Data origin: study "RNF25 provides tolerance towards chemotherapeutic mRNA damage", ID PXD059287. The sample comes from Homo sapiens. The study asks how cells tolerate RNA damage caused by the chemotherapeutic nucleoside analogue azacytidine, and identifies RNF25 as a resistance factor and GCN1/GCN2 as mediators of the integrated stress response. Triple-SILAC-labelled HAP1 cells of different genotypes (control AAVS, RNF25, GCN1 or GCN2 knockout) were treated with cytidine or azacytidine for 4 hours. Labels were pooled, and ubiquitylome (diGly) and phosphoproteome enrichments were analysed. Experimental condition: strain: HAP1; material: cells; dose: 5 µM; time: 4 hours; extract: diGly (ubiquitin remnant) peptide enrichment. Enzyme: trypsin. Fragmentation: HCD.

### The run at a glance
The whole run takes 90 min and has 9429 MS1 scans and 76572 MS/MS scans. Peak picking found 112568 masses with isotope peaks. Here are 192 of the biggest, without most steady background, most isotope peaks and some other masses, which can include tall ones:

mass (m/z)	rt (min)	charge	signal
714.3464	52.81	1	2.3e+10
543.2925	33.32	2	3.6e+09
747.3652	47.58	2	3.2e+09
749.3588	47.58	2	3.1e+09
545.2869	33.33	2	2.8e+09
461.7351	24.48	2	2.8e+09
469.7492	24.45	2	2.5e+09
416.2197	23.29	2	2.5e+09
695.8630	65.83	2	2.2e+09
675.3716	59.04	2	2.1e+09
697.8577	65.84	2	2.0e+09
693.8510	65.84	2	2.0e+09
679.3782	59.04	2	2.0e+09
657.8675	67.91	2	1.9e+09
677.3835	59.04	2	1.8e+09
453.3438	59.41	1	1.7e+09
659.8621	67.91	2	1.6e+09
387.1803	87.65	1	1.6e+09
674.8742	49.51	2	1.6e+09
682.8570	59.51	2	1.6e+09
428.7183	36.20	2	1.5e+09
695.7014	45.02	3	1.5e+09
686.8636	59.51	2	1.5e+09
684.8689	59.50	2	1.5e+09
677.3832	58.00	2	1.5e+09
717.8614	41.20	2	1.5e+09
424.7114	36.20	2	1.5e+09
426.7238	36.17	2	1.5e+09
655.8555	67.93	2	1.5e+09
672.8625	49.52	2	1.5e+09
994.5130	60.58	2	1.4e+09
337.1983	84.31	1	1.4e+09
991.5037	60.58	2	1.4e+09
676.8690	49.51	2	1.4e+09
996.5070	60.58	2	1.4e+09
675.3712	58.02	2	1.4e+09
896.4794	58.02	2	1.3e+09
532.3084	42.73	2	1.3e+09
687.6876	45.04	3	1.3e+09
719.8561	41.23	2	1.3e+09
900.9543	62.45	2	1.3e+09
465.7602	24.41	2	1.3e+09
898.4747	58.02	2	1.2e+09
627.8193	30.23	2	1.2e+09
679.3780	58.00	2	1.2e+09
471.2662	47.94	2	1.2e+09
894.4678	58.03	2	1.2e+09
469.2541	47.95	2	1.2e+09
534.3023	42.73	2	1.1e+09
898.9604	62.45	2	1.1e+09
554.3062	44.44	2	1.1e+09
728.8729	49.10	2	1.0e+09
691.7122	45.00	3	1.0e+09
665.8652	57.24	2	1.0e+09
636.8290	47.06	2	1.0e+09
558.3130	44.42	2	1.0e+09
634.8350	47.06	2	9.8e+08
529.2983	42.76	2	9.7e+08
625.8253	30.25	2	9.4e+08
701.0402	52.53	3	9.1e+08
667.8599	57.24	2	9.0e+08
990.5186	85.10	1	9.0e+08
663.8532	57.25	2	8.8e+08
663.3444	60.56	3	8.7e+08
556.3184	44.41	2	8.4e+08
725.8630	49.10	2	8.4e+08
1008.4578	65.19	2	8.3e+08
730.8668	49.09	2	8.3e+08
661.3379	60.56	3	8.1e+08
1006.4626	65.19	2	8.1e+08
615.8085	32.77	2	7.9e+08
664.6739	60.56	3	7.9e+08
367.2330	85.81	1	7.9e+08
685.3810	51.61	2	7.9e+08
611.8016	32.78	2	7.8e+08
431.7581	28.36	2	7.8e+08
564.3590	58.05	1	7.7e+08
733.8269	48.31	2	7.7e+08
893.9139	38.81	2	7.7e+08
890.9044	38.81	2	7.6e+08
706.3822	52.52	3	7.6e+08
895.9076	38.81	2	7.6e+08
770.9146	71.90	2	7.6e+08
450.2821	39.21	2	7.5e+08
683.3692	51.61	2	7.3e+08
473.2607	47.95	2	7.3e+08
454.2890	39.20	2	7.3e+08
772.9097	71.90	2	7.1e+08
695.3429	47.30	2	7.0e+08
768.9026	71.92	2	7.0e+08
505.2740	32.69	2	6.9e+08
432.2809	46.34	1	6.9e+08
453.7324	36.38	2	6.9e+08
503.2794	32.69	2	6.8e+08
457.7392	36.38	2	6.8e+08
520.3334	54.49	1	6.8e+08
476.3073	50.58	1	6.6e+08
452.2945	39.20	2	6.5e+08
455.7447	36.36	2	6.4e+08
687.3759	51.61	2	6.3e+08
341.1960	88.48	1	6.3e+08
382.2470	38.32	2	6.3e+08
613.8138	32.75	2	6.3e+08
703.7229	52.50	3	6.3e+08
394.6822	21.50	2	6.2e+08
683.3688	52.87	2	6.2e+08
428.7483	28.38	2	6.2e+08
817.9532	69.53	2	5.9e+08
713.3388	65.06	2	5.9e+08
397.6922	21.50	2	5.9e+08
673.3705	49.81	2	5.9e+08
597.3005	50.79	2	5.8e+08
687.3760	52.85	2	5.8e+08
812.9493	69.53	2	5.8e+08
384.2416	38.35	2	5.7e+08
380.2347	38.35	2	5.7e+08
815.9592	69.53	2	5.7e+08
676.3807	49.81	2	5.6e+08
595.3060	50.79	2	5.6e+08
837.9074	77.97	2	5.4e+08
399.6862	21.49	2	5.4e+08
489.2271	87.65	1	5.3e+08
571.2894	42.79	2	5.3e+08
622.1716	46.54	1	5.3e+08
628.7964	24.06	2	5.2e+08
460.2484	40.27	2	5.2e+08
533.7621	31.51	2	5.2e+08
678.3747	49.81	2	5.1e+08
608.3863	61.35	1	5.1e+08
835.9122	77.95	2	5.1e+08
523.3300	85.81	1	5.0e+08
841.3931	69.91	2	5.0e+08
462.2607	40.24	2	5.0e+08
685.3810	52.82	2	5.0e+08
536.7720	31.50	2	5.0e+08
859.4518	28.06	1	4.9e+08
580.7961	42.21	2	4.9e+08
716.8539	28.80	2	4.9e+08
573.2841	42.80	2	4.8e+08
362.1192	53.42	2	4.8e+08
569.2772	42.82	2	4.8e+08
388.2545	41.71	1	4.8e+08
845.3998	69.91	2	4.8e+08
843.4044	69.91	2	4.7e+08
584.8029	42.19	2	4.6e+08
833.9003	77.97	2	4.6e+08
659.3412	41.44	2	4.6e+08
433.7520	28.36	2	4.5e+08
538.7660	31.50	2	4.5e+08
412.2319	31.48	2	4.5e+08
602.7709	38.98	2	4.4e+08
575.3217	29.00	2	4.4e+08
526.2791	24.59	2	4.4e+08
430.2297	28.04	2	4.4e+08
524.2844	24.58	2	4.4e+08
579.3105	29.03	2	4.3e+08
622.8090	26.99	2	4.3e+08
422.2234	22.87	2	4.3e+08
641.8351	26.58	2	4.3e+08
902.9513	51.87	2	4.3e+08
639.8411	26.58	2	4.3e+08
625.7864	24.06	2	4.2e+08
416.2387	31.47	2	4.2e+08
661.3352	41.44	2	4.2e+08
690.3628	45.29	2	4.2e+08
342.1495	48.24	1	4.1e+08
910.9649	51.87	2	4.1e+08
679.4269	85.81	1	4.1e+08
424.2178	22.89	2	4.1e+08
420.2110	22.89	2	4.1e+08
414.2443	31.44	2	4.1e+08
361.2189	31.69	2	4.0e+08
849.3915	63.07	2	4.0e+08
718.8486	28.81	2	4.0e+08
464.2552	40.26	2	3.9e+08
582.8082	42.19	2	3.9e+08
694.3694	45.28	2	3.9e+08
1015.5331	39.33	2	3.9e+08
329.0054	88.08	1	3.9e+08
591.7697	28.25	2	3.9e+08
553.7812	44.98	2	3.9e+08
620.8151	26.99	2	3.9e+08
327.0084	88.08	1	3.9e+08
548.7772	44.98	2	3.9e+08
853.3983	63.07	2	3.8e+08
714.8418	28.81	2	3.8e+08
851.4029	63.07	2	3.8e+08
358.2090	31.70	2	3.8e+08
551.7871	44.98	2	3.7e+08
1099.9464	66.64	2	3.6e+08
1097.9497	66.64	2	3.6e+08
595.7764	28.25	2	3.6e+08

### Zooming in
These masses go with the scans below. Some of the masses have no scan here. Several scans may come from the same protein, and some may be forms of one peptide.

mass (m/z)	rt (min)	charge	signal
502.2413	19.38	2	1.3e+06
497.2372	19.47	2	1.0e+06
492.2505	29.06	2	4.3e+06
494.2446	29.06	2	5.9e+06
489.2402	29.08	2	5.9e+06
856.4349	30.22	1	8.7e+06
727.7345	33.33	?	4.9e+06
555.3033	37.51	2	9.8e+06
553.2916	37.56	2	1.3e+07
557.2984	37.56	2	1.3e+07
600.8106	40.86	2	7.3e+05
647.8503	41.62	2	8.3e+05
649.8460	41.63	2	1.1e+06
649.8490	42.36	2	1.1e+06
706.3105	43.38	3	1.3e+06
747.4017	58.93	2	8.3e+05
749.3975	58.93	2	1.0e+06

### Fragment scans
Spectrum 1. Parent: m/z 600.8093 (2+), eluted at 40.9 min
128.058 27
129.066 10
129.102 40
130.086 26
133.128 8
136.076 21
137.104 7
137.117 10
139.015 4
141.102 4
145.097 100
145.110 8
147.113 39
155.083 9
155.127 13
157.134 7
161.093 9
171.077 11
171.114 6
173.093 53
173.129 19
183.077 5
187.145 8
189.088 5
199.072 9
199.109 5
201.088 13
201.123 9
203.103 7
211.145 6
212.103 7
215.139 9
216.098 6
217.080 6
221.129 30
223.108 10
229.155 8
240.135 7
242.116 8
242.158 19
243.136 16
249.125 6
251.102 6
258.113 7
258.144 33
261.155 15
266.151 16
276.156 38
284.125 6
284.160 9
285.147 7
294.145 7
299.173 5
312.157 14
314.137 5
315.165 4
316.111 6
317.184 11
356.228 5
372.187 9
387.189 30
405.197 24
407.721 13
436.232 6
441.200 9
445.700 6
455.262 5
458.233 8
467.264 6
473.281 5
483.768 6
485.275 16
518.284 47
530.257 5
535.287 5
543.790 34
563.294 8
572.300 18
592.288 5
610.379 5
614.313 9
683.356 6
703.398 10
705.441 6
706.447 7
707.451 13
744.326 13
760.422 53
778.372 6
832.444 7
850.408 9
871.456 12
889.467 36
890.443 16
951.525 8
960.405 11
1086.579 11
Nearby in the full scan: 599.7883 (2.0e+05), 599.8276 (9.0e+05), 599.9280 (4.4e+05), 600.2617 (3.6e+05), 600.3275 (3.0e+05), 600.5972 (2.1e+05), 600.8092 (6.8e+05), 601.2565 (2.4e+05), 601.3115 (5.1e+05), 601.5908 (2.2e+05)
Assigned peaks: 147.113: y1 | 276.156: y2 | 405.197: y3 | 518.284: y4 | 760.422: y5 | 889.467: y6 | 199.072: b2 | 312.157: b3 | 441.200: b4 | 129.102: y1-H2O | 130.086: y1-NH3 | 258.144: y2-H2O | 387.189: y3-H2O | 871.456: y6-H2O | 436.232: y6-H2O++ | 294.145: b3-H2O | 171.077: a2 | 284.160: a3 | 467.264: int. LEK[GG]-H2O | 485.275: int. LEK[GG] | 614.313: int. EK[GG]LE
Call: [Gln->pyro-Glu]-QSLEK[GG]LEEK
Estimated confidence: 0.99
Source protein: Centromere protein F (CENPF, P49454)

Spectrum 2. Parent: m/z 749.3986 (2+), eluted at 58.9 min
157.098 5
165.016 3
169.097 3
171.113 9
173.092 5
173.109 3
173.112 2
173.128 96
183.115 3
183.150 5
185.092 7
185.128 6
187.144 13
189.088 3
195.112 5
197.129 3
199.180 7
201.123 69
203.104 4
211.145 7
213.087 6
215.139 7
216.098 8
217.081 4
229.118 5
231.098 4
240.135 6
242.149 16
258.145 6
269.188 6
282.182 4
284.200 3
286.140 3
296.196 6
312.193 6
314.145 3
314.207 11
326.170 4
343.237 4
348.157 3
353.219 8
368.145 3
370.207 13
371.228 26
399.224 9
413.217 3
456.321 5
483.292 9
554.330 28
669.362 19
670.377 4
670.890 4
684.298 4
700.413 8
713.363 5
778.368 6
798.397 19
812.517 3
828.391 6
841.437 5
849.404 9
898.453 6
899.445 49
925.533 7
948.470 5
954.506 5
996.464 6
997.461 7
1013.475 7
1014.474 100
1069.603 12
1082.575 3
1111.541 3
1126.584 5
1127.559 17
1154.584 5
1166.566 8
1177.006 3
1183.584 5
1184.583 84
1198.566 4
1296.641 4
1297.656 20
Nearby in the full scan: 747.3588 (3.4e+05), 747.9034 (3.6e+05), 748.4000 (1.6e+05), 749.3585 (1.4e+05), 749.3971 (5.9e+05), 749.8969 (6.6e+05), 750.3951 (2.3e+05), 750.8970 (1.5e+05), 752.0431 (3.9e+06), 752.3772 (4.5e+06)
Assigned peaks: 185.128: y1 | 242.149: y2 | 370.207: y3 | 483.292: y4 | 554.330: y5 | 669.362: y6 | 798.397: y7 | 899.445: y8 | 1014.474: y9 | 1127.559: y10 | 1184.583: y11 | 1297.656: y12 | 201.123: b2 | 314.207: b3 | 371.228: b4 | 996.464: y9-H2O | 1166.566: y11-H2O | 183.115: b2-H2O | 296.196: b3-H2O | 353.219: b4-H2O | 1296.641: b13-NH3 | 173.128: a2 | 171.113: int. LG | 189.088: int. DT-CO | 203.104: int. TE-CO | 213.087: int. TE-H2O | 217.081: int. DT | 229.118: int. ID | 231.098: int. TE | 284.200: int. LLG | 286.140: int. GID | 399.224: int. LGID
Call: SLLGIDTEDAIQGR[Label:13C(6)15N(4)]
Estimated confidence: 0.99
Source protein: Centromere protein F (CENPF, P49454)

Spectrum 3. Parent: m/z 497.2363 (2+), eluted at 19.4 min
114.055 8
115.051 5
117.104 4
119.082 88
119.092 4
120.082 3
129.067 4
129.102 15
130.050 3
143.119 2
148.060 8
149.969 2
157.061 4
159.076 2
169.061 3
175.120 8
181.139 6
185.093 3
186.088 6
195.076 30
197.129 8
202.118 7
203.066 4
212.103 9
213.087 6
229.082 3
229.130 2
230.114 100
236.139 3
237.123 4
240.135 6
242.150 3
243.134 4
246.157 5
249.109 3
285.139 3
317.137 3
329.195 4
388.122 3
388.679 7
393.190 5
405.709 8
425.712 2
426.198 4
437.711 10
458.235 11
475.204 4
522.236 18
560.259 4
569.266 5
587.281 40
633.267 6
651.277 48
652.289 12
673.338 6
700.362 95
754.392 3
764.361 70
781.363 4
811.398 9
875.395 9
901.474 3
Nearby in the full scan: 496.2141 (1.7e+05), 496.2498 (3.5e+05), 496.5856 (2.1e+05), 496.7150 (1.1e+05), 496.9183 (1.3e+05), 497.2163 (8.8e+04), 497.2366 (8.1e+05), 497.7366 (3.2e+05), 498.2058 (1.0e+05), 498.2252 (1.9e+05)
Assigned peaks: 175.120: y1 | 246.157: y2 | 393.190: y3 | 522.236: y4 | 651.277: y5 | 764.361: y6 | 230.114: b2 | 229.130: y2-NH3 | 329.195: y3-CH4SO | 458.235: y4-CH4SO | 587.281: y5-CH4SO | 633.267: y5-H2O | 317.137: y5-H2O++ | 700.362: y6-CH4SO | 875.395: y7-NH3 | 437.711: y7-H2O++ | 212.103: b2-H2O | 213.087: b2-NH3 | 202.118: a2
Call: TQIEEM[Oxidation]AR
Estimated confidence: 0.99
Source protein: Centromere protein F (CENPF, P49454)

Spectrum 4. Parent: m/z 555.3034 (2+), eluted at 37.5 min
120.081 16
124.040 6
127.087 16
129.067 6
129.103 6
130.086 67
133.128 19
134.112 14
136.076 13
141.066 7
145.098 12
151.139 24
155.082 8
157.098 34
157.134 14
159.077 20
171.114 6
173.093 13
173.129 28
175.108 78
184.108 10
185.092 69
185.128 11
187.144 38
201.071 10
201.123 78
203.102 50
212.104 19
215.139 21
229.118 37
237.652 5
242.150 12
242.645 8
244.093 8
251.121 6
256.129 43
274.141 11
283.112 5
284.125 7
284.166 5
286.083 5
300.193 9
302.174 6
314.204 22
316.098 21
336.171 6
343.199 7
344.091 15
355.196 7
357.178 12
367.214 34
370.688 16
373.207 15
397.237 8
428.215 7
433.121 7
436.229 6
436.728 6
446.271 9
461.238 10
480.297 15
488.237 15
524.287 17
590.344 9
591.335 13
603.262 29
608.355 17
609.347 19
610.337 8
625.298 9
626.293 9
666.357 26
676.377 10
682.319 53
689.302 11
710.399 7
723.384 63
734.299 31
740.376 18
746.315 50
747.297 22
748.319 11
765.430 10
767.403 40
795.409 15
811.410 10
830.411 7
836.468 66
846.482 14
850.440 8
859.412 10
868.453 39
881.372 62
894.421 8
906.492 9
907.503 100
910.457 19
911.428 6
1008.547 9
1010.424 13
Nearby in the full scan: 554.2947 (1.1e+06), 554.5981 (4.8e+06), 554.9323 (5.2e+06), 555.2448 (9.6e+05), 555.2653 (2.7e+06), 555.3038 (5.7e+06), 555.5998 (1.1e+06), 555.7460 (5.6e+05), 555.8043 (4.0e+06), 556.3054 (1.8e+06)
Assigned peaks: 151.139: y1 | 367.214: y3 | 480.297: y4 | 608.355: y5 | 723.384: y6 | 836.468: y7 | 907.503: y8 | 1008.547: y9 | 203.102: b2 | 274.141: b3 | 830.411: b8 | 133.128: y1-H2O | 134.112: y1-NH3 | 590.344: y5-H2O | 591.335: y5-NH3 | 185.092: b2-H2O | 256.129: b3-H2O | 175.108: a2 | 357.178: int. LDQ | 428.215: int. ALDQ
Call: TTALDQLSEK[Label:2H(4)]
Estimated confidence: 0.99
Source protein: Centromere protein F (CENPF, P49454)

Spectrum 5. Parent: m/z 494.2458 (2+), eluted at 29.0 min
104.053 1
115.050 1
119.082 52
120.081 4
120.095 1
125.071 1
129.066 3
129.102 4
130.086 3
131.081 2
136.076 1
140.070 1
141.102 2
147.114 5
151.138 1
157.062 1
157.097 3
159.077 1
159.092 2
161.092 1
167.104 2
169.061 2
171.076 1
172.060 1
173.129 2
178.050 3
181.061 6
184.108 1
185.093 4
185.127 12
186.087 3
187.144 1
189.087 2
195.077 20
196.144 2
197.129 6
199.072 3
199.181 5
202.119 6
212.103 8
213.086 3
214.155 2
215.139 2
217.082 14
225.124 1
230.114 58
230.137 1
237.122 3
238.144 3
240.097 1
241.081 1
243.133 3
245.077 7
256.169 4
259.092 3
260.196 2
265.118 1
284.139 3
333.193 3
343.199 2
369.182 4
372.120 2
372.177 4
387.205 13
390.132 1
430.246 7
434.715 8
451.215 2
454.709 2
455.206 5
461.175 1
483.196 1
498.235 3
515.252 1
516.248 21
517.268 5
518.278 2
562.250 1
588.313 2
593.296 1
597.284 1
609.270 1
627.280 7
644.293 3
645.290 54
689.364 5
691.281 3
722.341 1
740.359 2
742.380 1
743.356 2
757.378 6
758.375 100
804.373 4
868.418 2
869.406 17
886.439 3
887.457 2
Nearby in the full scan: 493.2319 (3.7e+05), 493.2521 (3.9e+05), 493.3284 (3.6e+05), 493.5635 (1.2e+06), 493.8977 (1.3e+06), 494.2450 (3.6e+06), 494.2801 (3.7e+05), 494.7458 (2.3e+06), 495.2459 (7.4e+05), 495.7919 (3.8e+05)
Relative to scan 3, this peptide measures about 5.98 Da lighter. The peaks in common include scan 3's b2. Moved by the same mass: that scan's y3 to 387.205, y4 to 516.248, y5 to 645.290, y6 to 758.375.
Assigned peaks: 185.127: y1 | 387.205: y3 | 516.248: y4 | 645.290: y5 | 758.375: y6 | 886.439: y7 | 230.114: b2 | 343.199: b3 | 498.235: y4-H2O | 627.280: y5-H2O | 740.359: y6-H2O | 868.418: y7-H2O | 869.406: y7-NH3 | 434.715: y7-H2O++ | 212.103: b2-H2O | 213.086: b2-NH3 | 202.119: a2 | 215.139: int. IE-CO | 225.124: int. IE-H2O | 241.081: int. EE-H2O | 243.133: int. IE | 259.092: int. EE | 372.120: int. EEM-H2O | 372.177: int. IEE | 390.132: int. EEM | 104.053: immonium M
Call: TQIEEMAR[Label:13C(6)15N(4)]
Estimated confidence: 0.99
Source protein: Centromere protein F (CENPF, P49454)

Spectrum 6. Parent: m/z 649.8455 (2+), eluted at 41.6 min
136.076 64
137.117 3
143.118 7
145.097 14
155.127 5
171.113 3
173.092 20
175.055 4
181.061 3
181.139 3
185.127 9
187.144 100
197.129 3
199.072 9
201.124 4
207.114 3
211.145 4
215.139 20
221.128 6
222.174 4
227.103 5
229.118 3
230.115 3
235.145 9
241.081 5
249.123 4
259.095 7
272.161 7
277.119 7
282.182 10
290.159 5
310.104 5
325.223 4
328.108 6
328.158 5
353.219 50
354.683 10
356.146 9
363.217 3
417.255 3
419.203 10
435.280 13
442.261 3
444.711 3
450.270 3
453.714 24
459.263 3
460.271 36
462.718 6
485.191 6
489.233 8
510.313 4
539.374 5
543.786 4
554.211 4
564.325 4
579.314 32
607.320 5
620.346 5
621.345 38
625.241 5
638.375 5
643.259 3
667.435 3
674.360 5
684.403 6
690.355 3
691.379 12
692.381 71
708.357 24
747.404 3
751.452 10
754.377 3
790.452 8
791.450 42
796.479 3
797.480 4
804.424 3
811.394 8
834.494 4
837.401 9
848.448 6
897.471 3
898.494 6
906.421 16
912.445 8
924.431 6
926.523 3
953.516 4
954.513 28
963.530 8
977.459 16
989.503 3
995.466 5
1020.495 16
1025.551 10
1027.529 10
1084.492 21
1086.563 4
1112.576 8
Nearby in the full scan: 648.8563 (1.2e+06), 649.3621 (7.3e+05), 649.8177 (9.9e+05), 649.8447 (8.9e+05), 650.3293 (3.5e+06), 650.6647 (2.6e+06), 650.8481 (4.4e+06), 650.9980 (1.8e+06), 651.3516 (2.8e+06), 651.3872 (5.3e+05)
Assigned peaks: 155.127: y1 | 510.313: y4 | 638.375: y5 | 751.452: y6 | 898.494: y7 | 1027.529: y8 | 173.092: b2 | 272.161: b3 | 137.117: y1-H2O | 621.345: y5-NH3 | 834.494: y7-CH4SO | 963.530: y8-CH4SO | 145.097: a2
Call: TAVEM[Oxidation]LQNQLK[Label:13C(6)15N(2)]
Estimated confidence: 0.70
Next best: another sequence or form 0.30
Source protein: Centromere protein F (CENPF, P49454), if the peptide is right

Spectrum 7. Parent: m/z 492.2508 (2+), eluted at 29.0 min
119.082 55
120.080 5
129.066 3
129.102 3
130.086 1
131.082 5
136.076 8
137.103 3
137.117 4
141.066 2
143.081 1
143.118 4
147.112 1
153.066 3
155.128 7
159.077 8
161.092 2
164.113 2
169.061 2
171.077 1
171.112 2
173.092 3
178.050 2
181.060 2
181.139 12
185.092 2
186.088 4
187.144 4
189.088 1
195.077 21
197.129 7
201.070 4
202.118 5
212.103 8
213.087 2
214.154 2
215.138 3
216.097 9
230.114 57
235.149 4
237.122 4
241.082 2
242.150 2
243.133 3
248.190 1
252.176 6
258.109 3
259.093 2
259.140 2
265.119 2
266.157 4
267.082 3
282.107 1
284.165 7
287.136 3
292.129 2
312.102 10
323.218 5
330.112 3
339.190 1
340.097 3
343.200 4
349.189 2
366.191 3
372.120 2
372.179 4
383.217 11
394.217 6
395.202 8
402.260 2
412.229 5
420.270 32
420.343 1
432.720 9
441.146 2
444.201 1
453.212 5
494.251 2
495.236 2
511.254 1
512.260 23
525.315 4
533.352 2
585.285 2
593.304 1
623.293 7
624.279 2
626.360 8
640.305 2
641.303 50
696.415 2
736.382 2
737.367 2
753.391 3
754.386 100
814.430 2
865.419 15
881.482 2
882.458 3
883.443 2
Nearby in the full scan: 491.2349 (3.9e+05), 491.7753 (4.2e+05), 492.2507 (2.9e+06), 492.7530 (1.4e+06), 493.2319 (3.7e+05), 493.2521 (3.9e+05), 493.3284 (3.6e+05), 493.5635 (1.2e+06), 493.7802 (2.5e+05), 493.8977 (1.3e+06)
Relative to scan 5, the neutral mass is about 3.99 Da lighter. Recurring here: scan 5's b2 and b3. Shifted by that mass: scan 5's y1 to 181.139, y3 to 383.217, y4 to 512.260, y5 to 641.303, y6 to 754.386.
Assigned peaks: 181.139: y1 | 252.176: y2 | 383.217: y3 | 512.260: y4 | 641.303: y5 | 754.386: y6 | 230.114: b2 | 343.200: b3 | 164.113: y1-NH3 | 235.149: y2-NH3 | 366.191: y3-NH3 | 494.251: y4-H2O | 495.236: y4-NH3 | 623.293: y5-H2O | 624.279: y5-NH3 | 736.382: y6-H2O | 737.367: y6-NH3 | 865.419: y7-NH3 | 432.720: y7-H2O++ | 212.103: b2-H2O | 213.087: b2-NH3 | 202.118: a2 | 214.154: int. QI-CO | 215.138: int. IE-CO | 241.082: int. EE-H2O | 242.150: int. QI | 243.133: int. IE | 259.093: int. EE | 372.179: int. IEE
Call: TQIEEMAR[Label:13C(6)]
Estimated confidence: 0.99
Source protein: Centromere protein F (CENPF, P49454)

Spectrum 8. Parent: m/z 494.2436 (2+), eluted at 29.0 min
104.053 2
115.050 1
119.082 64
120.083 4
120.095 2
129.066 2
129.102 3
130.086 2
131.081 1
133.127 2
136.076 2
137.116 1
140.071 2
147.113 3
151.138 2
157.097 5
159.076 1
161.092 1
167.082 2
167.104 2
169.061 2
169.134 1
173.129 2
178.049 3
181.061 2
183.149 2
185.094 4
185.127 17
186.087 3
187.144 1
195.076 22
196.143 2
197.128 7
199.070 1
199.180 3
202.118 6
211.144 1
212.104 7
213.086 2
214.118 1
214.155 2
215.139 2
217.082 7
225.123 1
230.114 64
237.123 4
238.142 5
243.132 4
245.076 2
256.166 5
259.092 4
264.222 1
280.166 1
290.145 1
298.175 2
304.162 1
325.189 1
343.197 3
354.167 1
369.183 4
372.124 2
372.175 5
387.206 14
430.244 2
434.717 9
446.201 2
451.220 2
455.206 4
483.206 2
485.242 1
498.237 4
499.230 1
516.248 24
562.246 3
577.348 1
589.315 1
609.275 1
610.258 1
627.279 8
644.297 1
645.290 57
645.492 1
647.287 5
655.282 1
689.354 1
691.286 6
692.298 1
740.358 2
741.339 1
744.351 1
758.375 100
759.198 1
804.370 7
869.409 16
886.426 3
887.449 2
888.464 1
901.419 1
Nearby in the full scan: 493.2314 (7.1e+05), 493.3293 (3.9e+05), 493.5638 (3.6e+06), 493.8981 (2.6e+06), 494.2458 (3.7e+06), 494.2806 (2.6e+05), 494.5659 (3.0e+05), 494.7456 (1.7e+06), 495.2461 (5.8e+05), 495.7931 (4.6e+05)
Same precursor as scan 5 and at about the same time. The peaks in common include that scan's b2, b3, y1, y3, y4, y5, y6 and y7.
Assigned peaks: 185.127: y1 | 256.166: y2 | 387.206: y3 | 516.248: y4 | 645.290: y5 | 758.375: y6 | 886.426: y7 | 230.114: b2 | 343.197: b3 | 498.237: y4-H2O | 627.279: y5-H2O | 740.358: y6-H2O | 869.409: y7-NH3 | 434.717: y7-H2O++ | 212.104: b2-H2O | 213.086: b2-NH3 | 325.189: b3-H2O | 202.118: a2 | 485.242: p-H2O++ | 215.139: int. IE-CO | 225.123: int. IE-H2O | 243.132: int. IE | 259.092: int. EE | 354.167: int. IEE-H2O | 372.175: int. IEE | 104.053: immonium M
Call: TQIEEMAR[Label:13C(6)15N(4)]
Estimated confidence: 0.99
Source protein: Centromere protein F (CENPF, P49454)

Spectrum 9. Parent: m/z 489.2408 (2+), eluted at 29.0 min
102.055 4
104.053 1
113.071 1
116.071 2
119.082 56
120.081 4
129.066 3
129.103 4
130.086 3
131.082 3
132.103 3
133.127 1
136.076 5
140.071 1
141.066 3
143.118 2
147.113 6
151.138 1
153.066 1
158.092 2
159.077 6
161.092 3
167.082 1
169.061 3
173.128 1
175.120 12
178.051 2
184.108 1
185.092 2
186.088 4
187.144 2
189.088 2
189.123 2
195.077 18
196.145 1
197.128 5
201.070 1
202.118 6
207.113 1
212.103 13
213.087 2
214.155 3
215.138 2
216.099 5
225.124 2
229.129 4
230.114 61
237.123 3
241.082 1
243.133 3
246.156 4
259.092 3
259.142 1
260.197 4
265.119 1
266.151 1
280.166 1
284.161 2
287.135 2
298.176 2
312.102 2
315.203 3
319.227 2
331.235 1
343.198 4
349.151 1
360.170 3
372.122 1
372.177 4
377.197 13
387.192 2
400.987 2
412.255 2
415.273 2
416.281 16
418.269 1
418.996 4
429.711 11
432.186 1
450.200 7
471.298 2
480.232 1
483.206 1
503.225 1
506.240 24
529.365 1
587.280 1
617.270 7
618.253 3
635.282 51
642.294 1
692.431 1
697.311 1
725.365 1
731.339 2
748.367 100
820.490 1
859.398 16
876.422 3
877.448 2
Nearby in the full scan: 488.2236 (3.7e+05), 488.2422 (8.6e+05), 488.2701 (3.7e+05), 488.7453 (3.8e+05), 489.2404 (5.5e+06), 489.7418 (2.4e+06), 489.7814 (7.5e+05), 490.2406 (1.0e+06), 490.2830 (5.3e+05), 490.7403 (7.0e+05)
Against scan 7, this peptide measures about 6.02 Da lighter. Shared peaks include scan 7's b2 and b3. Shifted by that mass: scan 7's y1 to 175.120, y2 to 246.156, y3 to 377.197, y4 to 506.240, y5 to 635.282.
Assigned peaks: 175.120: y1 | 246.156: y2 | 377.197: y3 | 506.240: y4 | 635.282: y5 | 748.367: y6 | 876.422: y7 | 230.114: b2 | 343.198: b3 | 158.092: y1-NH3 | 229.129: y2-NH3 | 360.170: y3-NH3 | 617.270: y5-H2O | 618.253: y5-NH3 | 731.339: y6-NH3 | 859.398: y7-NH3 | 429.711: y7-H2O++ | 212.103: b2-H2O | 213.087: b2-NH3 | 202.118: a2 | 315.203: a3 | 480.232: p-H2O++ | 215.138: int. IE-CO | 225.124: int. IE-H2O | 241.082: int. EE-H2O | 243.133: int. IE | 259.092: int. EE | 372.177: int. IEE | 102.055: immonium E | 104.053: immonium M
Call: TQIEEMAR
Estimated confidence: 0.99
Source protein: Centromere protein F (CENPF, P49454)
Apparently also in the isolation window: TGGAYIPPAK [z=2] - 147.113: y1 | 159.077: b2 | 216.099: b3 | 287.135: b4 | 412.255: y4 | 450.200: b5

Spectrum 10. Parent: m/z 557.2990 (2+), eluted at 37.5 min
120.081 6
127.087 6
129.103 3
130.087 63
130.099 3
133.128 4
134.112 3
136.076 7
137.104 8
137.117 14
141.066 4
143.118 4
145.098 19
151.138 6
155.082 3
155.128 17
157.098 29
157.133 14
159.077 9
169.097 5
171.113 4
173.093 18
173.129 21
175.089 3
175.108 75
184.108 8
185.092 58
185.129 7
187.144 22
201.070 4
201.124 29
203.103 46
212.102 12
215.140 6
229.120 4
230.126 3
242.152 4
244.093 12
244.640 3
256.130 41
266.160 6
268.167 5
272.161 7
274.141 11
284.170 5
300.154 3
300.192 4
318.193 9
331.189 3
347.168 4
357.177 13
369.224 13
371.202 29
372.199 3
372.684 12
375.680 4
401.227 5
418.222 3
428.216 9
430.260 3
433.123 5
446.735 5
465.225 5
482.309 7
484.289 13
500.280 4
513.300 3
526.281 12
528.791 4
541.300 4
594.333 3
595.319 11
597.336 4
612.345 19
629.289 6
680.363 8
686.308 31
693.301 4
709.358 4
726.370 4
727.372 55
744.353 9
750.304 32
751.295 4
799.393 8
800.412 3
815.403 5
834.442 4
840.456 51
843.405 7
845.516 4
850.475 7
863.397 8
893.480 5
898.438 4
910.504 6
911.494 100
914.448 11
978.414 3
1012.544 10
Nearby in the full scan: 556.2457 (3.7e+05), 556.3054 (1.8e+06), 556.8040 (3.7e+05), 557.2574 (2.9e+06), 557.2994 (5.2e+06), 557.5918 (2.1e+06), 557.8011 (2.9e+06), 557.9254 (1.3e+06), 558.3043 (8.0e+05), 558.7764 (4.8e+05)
Compared with scan 4, the neutral mass is about 3.99 Da heavier. Shared peaks include that scan's b2 and b3. Moved by the same mass: that scan's y1 to 155.128, y3 to 371.202, y4 to 484.289, y5 to 612.345, y6 to 727.372.
Assigned peaks: 155.128: y1 | 284.170: y2 | 371.202: y3 | 484.289: y4 | 612.345: y5 | 727.372: y6 | 840.456: y7 | 911.494: y8 | 1012.544: y9 | 203.103: b2 | 274.141: b3 | 137.117: y1-H2O | 266.160: y2-H2O | 594.333: y5-H2O | 595.319: y5-NH3 | 709.358: y6-H2O | 893.480: y8-H2O | 185.092: b2-H2O | 256.130: b3-H2O | 726.370: b7-NH3 | 175.108: a2 | 145.098: int. TA-CO | 155.082: int. TA-H2O | 157.133: int. AL-CO | 173.093: int. TA | 173.129: int. LS-CO | 185.129: int. AL | 201.124: int. LS | 229.120: int. LD | 242.152: int. QL | 244.093: int. DQ | 300.154: int. ALD | 357.177: int. LDQ | 428.216: int. ALDQ
Call: TTALDQLSEK[Label:13C(6)15N(2)]
Estimated confidence: 0.99
Source protein: Centromere protein F (CENPF, P49454)

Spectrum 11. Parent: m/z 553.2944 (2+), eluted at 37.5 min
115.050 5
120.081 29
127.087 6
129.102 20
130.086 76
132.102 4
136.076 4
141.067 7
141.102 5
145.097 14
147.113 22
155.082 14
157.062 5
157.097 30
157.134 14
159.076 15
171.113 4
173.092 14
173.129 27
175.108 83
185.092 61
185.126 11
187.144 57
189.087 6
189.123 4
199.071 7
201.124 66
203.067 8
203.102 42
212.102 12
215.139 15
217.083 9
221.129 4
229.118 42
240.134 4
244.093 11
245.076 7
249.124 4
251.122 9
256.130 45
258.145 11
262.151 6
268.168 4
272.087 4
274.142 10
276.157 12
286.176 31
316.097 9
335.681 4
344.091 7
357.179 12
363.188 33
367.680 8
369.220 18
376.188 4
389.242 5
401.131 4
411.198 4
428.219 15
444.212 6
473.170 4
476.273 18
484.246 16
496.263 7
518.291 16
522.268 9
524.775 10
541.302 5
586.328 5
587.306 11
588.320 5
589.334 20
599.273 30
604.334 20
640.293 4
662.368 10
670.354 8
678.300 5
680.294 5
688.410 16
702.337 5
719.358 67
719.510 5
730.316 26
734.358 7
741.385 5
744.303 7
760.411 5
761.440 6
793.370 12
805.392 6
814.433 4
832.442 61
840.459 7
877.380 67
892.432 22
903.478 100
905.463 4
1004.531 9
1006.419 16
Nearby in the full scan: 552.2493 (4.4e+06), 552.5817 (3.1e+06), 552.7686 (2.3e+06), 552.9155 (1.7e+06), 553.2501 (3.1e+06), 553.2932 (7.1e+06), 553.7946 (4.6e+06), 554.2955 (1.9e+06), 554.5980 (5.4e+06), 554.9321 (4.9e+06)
Against scan 4, the neutral mass is about 4.02 Da lighter. The peaks in common include scan 4's b2 and b3. Shifted by that mass: that scan's y3 to 363.188, y4 to 476.273, y5 to 604.334, y6 to 719.358, y7 to 832.442.
Assigned peaks: 147.113: y1 | 276.157: y2 | 363.188: y3 | 476.273: y4 | 604.334: y5 | 719.358: y6 | 832.442: y7 | 903.478: y8 | 1004.531: y9 | 203.102: b2 | 274.142: b3 | 129.102: y1-H2O | 130.086: y1-NH3 | 258.145: y2-H2O | 586.328: y5-H2O | 587.306: y5-NH3 | 702.337: y6-NH3 | 814.433: y7-H2O | 185.092: b2-H2O | 256.130: b3-H2O | 369.220: b4-H2O | 484.246: b5-H2O | 175.108: a2 | 145.097: int. TA-CO | 155.082: int. TA-H2O | 173.092: int. TA | 173.129: int. LS-CO | 189.087: int. SE-CO | 199.071: int. SE-H2O | 201.124: int. LS | 217.083: int. SE | 229.118: int. LD | 244.093: int. DQ | 268.168: int. TAL-H2O | 286.176: int. TAL | 357.179: int. LDQ | 444.212: int. DQLS
Call: TTALDQLSEK
Estimated confidence: 0.99
Source protein: Centromere protein F (CENPF, P49454)

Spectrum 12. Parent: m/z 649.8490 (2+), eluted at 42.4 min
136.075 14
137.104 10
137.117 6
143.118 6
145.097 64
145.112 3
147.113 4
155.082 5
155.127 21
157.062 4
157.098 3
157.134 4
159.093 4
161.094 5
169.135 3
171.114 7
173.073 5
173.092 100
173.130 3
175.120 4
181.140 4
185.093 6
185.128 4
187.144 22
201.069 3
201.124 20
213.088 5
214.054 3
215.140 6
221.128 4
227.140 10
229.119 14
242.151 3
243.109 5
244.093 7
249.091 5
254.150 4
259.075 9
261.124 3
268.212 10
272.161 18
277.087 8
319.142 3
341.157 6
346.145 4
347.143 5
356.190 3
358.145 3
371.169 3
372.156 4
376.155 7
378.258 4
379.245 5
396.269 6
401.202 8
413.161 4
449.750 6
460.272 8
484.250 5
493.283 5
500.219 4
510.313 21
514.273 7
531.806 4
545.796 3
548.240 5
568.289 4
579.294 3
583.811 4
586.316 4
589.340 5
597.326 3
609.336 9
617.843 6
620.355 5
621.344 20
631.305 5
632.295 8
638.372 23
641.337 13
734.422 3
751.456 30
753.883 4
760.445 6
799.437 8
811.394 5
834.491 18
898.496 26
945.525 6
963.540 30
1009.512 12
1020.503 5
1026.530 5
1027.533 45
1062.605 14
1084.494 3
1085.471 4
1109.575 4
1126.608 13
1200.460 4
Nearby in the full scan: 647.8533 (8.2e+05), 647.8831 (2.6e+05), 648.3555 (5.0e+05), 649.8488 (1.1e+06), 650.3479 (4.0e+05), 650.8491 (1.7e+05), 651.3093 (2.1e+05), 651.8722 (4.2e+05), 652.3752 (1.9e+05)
Assigned peaks: 155.127: y1 | 268.212: y2 | 396.269: y3 | 510.313: y4 | 638.372: y5 | 751.456: y6 | 898.496: y7 | 449.750: y7++ | 1027.533: y8 | 514.273: y8++ | 1126.608: y9 | 173.092: b2 | 272.161: b3 | 401.202: b4 | 548.240: b5 | 137.117: y1-H2O | 378.258: y3-H2O | 379.245: y3-NH3 | 493.283: y4-NH3 | 621.344: y5-NH3 | 834.491: y7-CH4SO | 963.540: y8-CH4SO | 1062.605: y9-CH4SO | 1109.575: y9-NH3 | 155.082: b2-H2O | 254.150: b3-H2O | 597.326: b6-CH4SO | 145.097: a2 | 641.337: p-NH3++ | 143.118: int. AV-CO | 171.114: int. AV | 201.124: int. VE-CO | 229.119: int. VE | 242.151: int. LQ | 243.109: int. QN | 249.091: int. EM[Oxidation]-CO | 259.075: int. EM[Oxidation]-H2O | 277.087: int. EM[Oxidation] | 358.145: int. VEM[Oxidation]-H2O | 371.169: int. QNQ | 376.155: int. VEM[Oxidation] | 484.250: int. LQNQ
Call: TAVEM[Oxidation]LQNQLK[Label:13C(6)15N(2)]
Estimated confidence: 0.99
Source protein: Centromere protein F (CENPF, P49454)

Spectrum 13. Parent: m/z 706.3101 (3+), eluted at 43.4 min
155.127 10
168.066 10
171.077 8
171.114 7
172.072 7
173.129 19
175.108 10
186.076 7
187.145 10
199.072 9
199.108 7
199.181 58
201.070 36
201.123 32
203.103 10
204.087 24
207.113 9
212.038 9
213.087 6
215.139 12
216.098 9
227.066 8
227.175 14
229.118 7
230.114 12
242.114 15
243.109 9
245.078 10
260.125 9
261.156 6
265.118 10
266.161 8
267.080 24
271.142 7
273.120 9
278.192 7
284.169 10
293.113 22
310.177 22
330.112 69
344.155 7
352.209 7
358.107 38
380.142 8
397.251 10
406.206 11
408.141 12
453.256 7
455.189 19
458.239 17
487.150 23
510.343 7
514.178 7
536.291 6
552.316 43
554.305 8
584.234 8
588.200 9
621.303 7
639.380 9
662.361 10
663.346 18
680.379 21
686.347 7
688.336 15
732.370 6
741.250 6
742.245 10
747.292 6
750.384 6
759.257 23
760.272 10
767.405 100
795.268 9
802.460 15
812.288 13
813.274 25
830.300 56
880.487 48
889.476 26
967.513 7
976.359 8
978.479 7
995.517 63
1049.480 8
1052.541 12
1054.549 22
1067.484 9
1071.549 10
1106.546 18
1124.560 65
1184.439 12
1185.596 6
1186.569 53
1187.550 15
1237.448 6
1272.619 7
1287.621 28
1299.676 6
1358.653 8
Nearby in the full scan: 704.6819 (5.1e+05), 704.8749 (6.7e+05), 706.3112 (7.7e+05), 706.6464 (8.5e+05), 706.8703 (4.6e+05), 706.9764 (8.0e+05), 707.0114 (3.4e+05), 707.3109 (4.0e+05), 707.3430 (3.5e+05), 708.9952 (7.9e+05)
Assigned peaks: 310.177: y2 | 552.316: y3 | 680.379: y4 | 767.405: y5 | 880.487: y6 | 995.517: y7 | 1124.560: y8 | 1287.621: y9 | 1358.653: y10 | 358.107: b2 | 487.150: b3 | 588.200: b4 | 759.257: b6 | 830.300: b7 | 1237.448: b10 | 662.361: y4-H2O | 663.346: y4-NH3 | 750.384: y5-NH3 | 978.479: y7-NH3 | 1106.546: y8-H2O | 741.250: b6-H2O | 742.245: b6-NH3 | 812.288: b7-H2O | 813.274: b7-NH3 | 201.070: a1 | 330.112: a2 | 172.072: int. GN | 173.129: int. LS-CO | 201.123: int. LS | 216.098: int. SQ | 227.066: int. ED-H2O | 229.118: int. DL | 243.109: int. GNA | 245.078: int. ED | 265.118: int. YE-CO | 273.120: int. TGN | 293.113: int. YE | 344.155: int. TGNA | 406.206: int. K[+114.0429]Y | 408.141: int. YED | 458.239: int. SQK[+114.0429] | 621.303: int. SQK[+114.0429]Y
Call: C[+125.0477]EETGNAYEDLSQK[+114.0429]YK
Estimated confidence: 0.90
Source protein: Centromere protein F (CENPF, P49454)

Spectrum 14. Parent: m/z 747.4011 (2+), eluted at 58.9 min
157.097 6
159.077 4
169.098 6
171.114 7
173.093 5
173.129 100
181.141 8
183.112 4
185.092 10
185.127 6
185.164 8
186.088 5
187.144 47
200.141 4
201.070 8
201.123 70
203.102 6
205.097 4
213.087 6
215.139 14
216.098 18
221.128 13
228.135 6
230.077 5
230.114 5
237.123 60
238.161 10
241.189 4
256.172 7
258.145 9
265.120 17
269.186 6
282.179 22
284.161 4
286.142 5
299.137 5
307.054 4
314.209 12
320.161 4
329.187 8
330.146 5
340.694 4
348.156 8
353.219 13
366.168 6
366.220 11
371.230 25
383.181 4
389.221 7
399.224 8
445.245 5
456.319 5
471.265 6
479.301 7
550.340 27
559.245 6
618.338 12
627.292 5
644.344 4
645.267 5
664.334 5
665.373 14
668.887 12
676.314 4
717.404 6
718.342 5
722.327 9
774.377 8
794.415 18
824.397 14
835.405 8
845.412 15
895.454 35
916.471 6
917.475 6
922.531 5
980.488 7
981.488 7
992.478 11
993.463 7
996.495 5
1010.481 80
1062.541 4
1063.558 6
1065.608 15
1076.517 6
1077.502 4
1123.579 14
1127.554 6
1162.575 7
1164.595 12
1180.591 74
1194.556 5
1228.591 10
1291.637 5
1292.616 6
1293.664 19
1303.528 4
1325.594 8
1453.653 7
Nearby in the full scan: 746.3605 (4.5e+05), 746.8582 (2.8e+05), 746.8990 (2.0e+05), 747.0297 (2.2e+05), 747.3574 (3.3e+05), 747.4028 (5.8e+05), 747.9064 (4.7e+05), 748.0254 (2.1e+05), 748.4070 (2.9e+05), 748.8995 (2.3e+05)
Relative to scan 2, the neutral mass is about 3.99 Da lighter. The peaks in common include scan 2's b2, b3 and b4. Shifted by that mass: scan 2's y2 to 238.161, y3 to 366.220, y4 to 479.301, y5 to 550.340, y6 to 665.373.
Assigned peaks: 181.141: y1 | 238.161: y2 | 366.220: y3 | 479.301: y4 | 550.340: y5 | 665.373: y6 | 794.415: y7 | 895.454: y8 | 1010.481: y9 | 1123.579: y10 | 1180.591: y11 | 1293.664: y12 | 201.123: b2 | 314.209: b3 | 371.230: b4 | 992.478: y9-H2O | 993.463: y9-NH3 | 1162.575: y11-H2O | 183.112: b2-H2O | 353.219: b4-H2O | 173.129: a2 | 171.114: int. LG | 185.127: int. AI | 186.088: int. QG | 286.142: int. GID | 399.224: int. LGID
Call: SLLGIDTEDAIQGR[Label:13C(6)]
Estimated confidence: 0.99
Source protein: Centromere protein F (CENPF, P49454)

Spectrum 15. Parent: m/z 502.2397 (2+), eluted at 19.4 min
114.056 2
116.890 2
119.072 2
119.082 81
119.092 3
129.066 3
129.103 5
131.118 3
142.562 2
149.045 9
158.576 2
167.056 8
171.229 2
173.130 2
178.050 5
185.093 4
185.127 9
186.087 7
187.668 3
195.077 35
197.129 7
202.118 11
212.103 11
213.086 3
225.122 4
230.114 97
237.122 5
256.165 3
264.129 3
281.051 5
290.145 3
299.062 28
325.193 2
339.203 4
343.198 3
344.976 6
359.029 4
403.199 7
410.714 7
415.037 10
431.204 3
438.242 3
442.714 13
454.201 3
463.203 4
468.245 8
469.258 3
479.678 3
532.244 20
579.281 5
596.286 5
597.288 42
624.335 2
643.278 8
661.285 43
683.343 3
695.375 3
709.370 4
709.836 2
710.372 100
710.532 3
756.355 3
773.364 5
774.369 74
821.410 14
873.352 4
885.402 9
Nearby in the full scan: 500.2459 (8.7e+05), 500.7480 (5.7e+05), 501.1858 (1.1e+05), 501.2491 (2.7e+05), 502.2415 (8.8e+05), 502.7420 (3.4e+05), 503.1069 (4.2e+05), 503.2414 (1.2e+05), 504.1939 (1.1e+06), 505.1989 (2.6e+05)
Compared with scan 3, the neutral mass is about 10.01 Da heavier. The peaks in common include that scan's b2. Moved by the same mass: that scan's y1 to 185.127, y2 to 256.165, y3 to 403.199, y4 to 532.244, y5 to 661.285.
Assigned peaks: 185.127: y1 | 256.165: y2 | 403.199: y3 | 532.244: y4 | 661.285: y5 | 774.369: y6 | 230.114: b2 | 343.198: b3 | 339.203: y3-CH4SO | 468.245: y4-CH4SO | 597.288: y5-CH4SO | 643.278: y5-H2O | 710.372: y6-CH4SO | 756.355: y6-H2O | 885.402: y7-NH3 | 442.714: y7-H2O++ | 212.103: b2-H2O | 213.086: b2-NH3 | 202.118: a2
Call: TQIEEM[Oxidation]AR[Label:13C(6)15N(4)]
Estimated confidence: 0.99
Source protein: Centromere protein F (CENPF, P49454)

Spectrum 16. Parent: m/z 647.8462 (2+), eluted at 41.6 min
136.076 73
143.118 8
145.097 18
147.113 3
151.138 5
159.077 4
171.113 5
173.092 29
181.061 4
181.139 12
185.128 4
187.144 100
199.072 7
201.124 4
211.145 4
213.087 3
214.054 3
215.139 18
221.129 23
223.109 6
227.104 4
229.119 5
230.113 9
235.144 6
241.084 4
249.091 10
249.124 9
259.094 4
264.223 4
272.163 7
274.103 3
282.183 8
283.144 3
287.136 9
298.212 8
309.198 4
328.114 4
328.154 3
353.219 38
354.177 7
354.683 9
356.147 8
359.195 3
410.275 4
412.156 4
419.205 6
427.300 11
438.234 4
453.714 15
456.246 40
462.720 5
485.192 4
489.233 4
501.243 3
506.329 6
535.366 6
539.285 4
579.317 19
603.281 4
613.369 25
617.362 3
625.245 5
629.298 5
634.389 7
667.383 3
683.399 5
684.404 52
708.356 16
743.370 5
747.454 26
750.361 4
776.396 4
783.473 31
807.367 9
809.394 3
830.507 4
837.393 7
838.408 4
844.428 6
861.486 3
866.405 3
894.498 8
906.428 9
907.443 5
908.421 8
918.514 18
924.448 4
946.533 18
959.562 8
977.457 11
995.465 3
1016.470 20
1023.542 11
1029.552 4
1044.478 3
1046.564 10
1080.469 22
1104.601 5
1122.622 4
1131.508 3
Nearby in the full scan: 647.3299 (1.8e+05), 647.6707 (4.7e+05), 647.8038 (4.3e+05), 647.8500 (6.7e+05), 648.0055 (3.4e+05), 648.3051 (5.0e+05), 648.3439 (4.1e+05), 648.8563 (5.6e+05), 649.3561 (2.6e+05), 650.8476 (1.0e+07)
Relative to scan 12, the neutral mass is about 4.01 Da lighter. Recurring here: scan 12's b2 and b3. Shifted by that mass: scan 12's y6 to 747.454, y7 to 894.498, y8 to 1023.542, y9 to 1122.622.
Assigned peaks: 151.138: y1 | 264.223: y2 | 506.329: y4 | 634.389: y5 | 747.454: y6 | 894.498: y7 | 1023.542: y8 | 1122.622: y9 | 173.092: b2 | 272.163: b3 | 617.362: y5-NH3 | 830.507: y7-CH4SO | 1104.601: y9-H2O | 145.097: a2
Call: TAVEM[Oxidation]LQNQLK[Label:2H(4)]
Estimated confidence: 0.60
Next best: another sequence or form 0.40
Source protein: Centromere protein F (CENPF, P49454), if the peptide is right

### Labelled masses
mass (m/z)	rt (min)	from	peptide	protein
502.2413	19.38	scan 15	TQIEEM[Oxidation]AR[Label:13C(6)15N(4)]	CENPF
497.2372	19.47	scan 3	TQIEEM[Oxidation]AR	CENPF
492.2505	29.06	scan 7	TQIEEMAR[Label:13C(6)]	CENPF
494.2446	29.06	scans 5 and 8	TQIEEMAR[Label:13C(6)15N(4)]	CENPF
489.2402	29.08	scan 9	TQIEEMAR	CENPF
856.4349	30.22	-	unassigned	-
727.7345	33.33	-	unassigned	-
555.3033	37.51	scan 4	TTALDQLSEK[Label:2H(4)]	CENPF
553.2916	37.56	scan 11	TTALDQLSEK	CENPF
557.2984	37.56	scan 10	TTALDQLSEK[Label:13C(6)15N(2)]	CENPF
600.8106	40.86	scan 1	[Gln->pyro-Glu]-QSLEK[GG]LEEK	CENPF
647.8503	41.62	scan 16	TAVEM[Oxidation]LQNQLK[Label:2H(4)] (uncertain)	CENPF, if the peptide is right
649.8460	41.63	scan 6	TAVEM[Oxidation]LQNQLK[Label:13C(6)15N(2)] (uncertain)	CENPF, if the peptide is right
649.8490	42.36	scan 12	TAVEM[Oxidation]LQNQLK[Label:13C(6)15N(2)]	CENPF
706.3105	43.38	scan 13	C[+125.0477]EETGNAYEDLSQK[+114.0429]YK	CENPF
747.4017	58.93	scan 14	SLLGIDTEDAIQGR[Label:13C(6)]	CENPF
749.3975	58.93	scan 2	SLLGIDTEDAIQGR[Label:13C(6)15N(4)]	CENPF

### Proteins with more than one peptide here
- Scans 1, 2, 3, 4, 5, 7, 8, 9, 10, 11, 12, 13, 14 and 15: 6 peptides of Centromere protein F (CENPF, P49454). These scans cover residues 1029-1044, 1561-1569, 1654-1667, 1974-1983, 2189-2196 and 2256-2266 of its 3114 residues. Scans 6 and 16 may belong here too.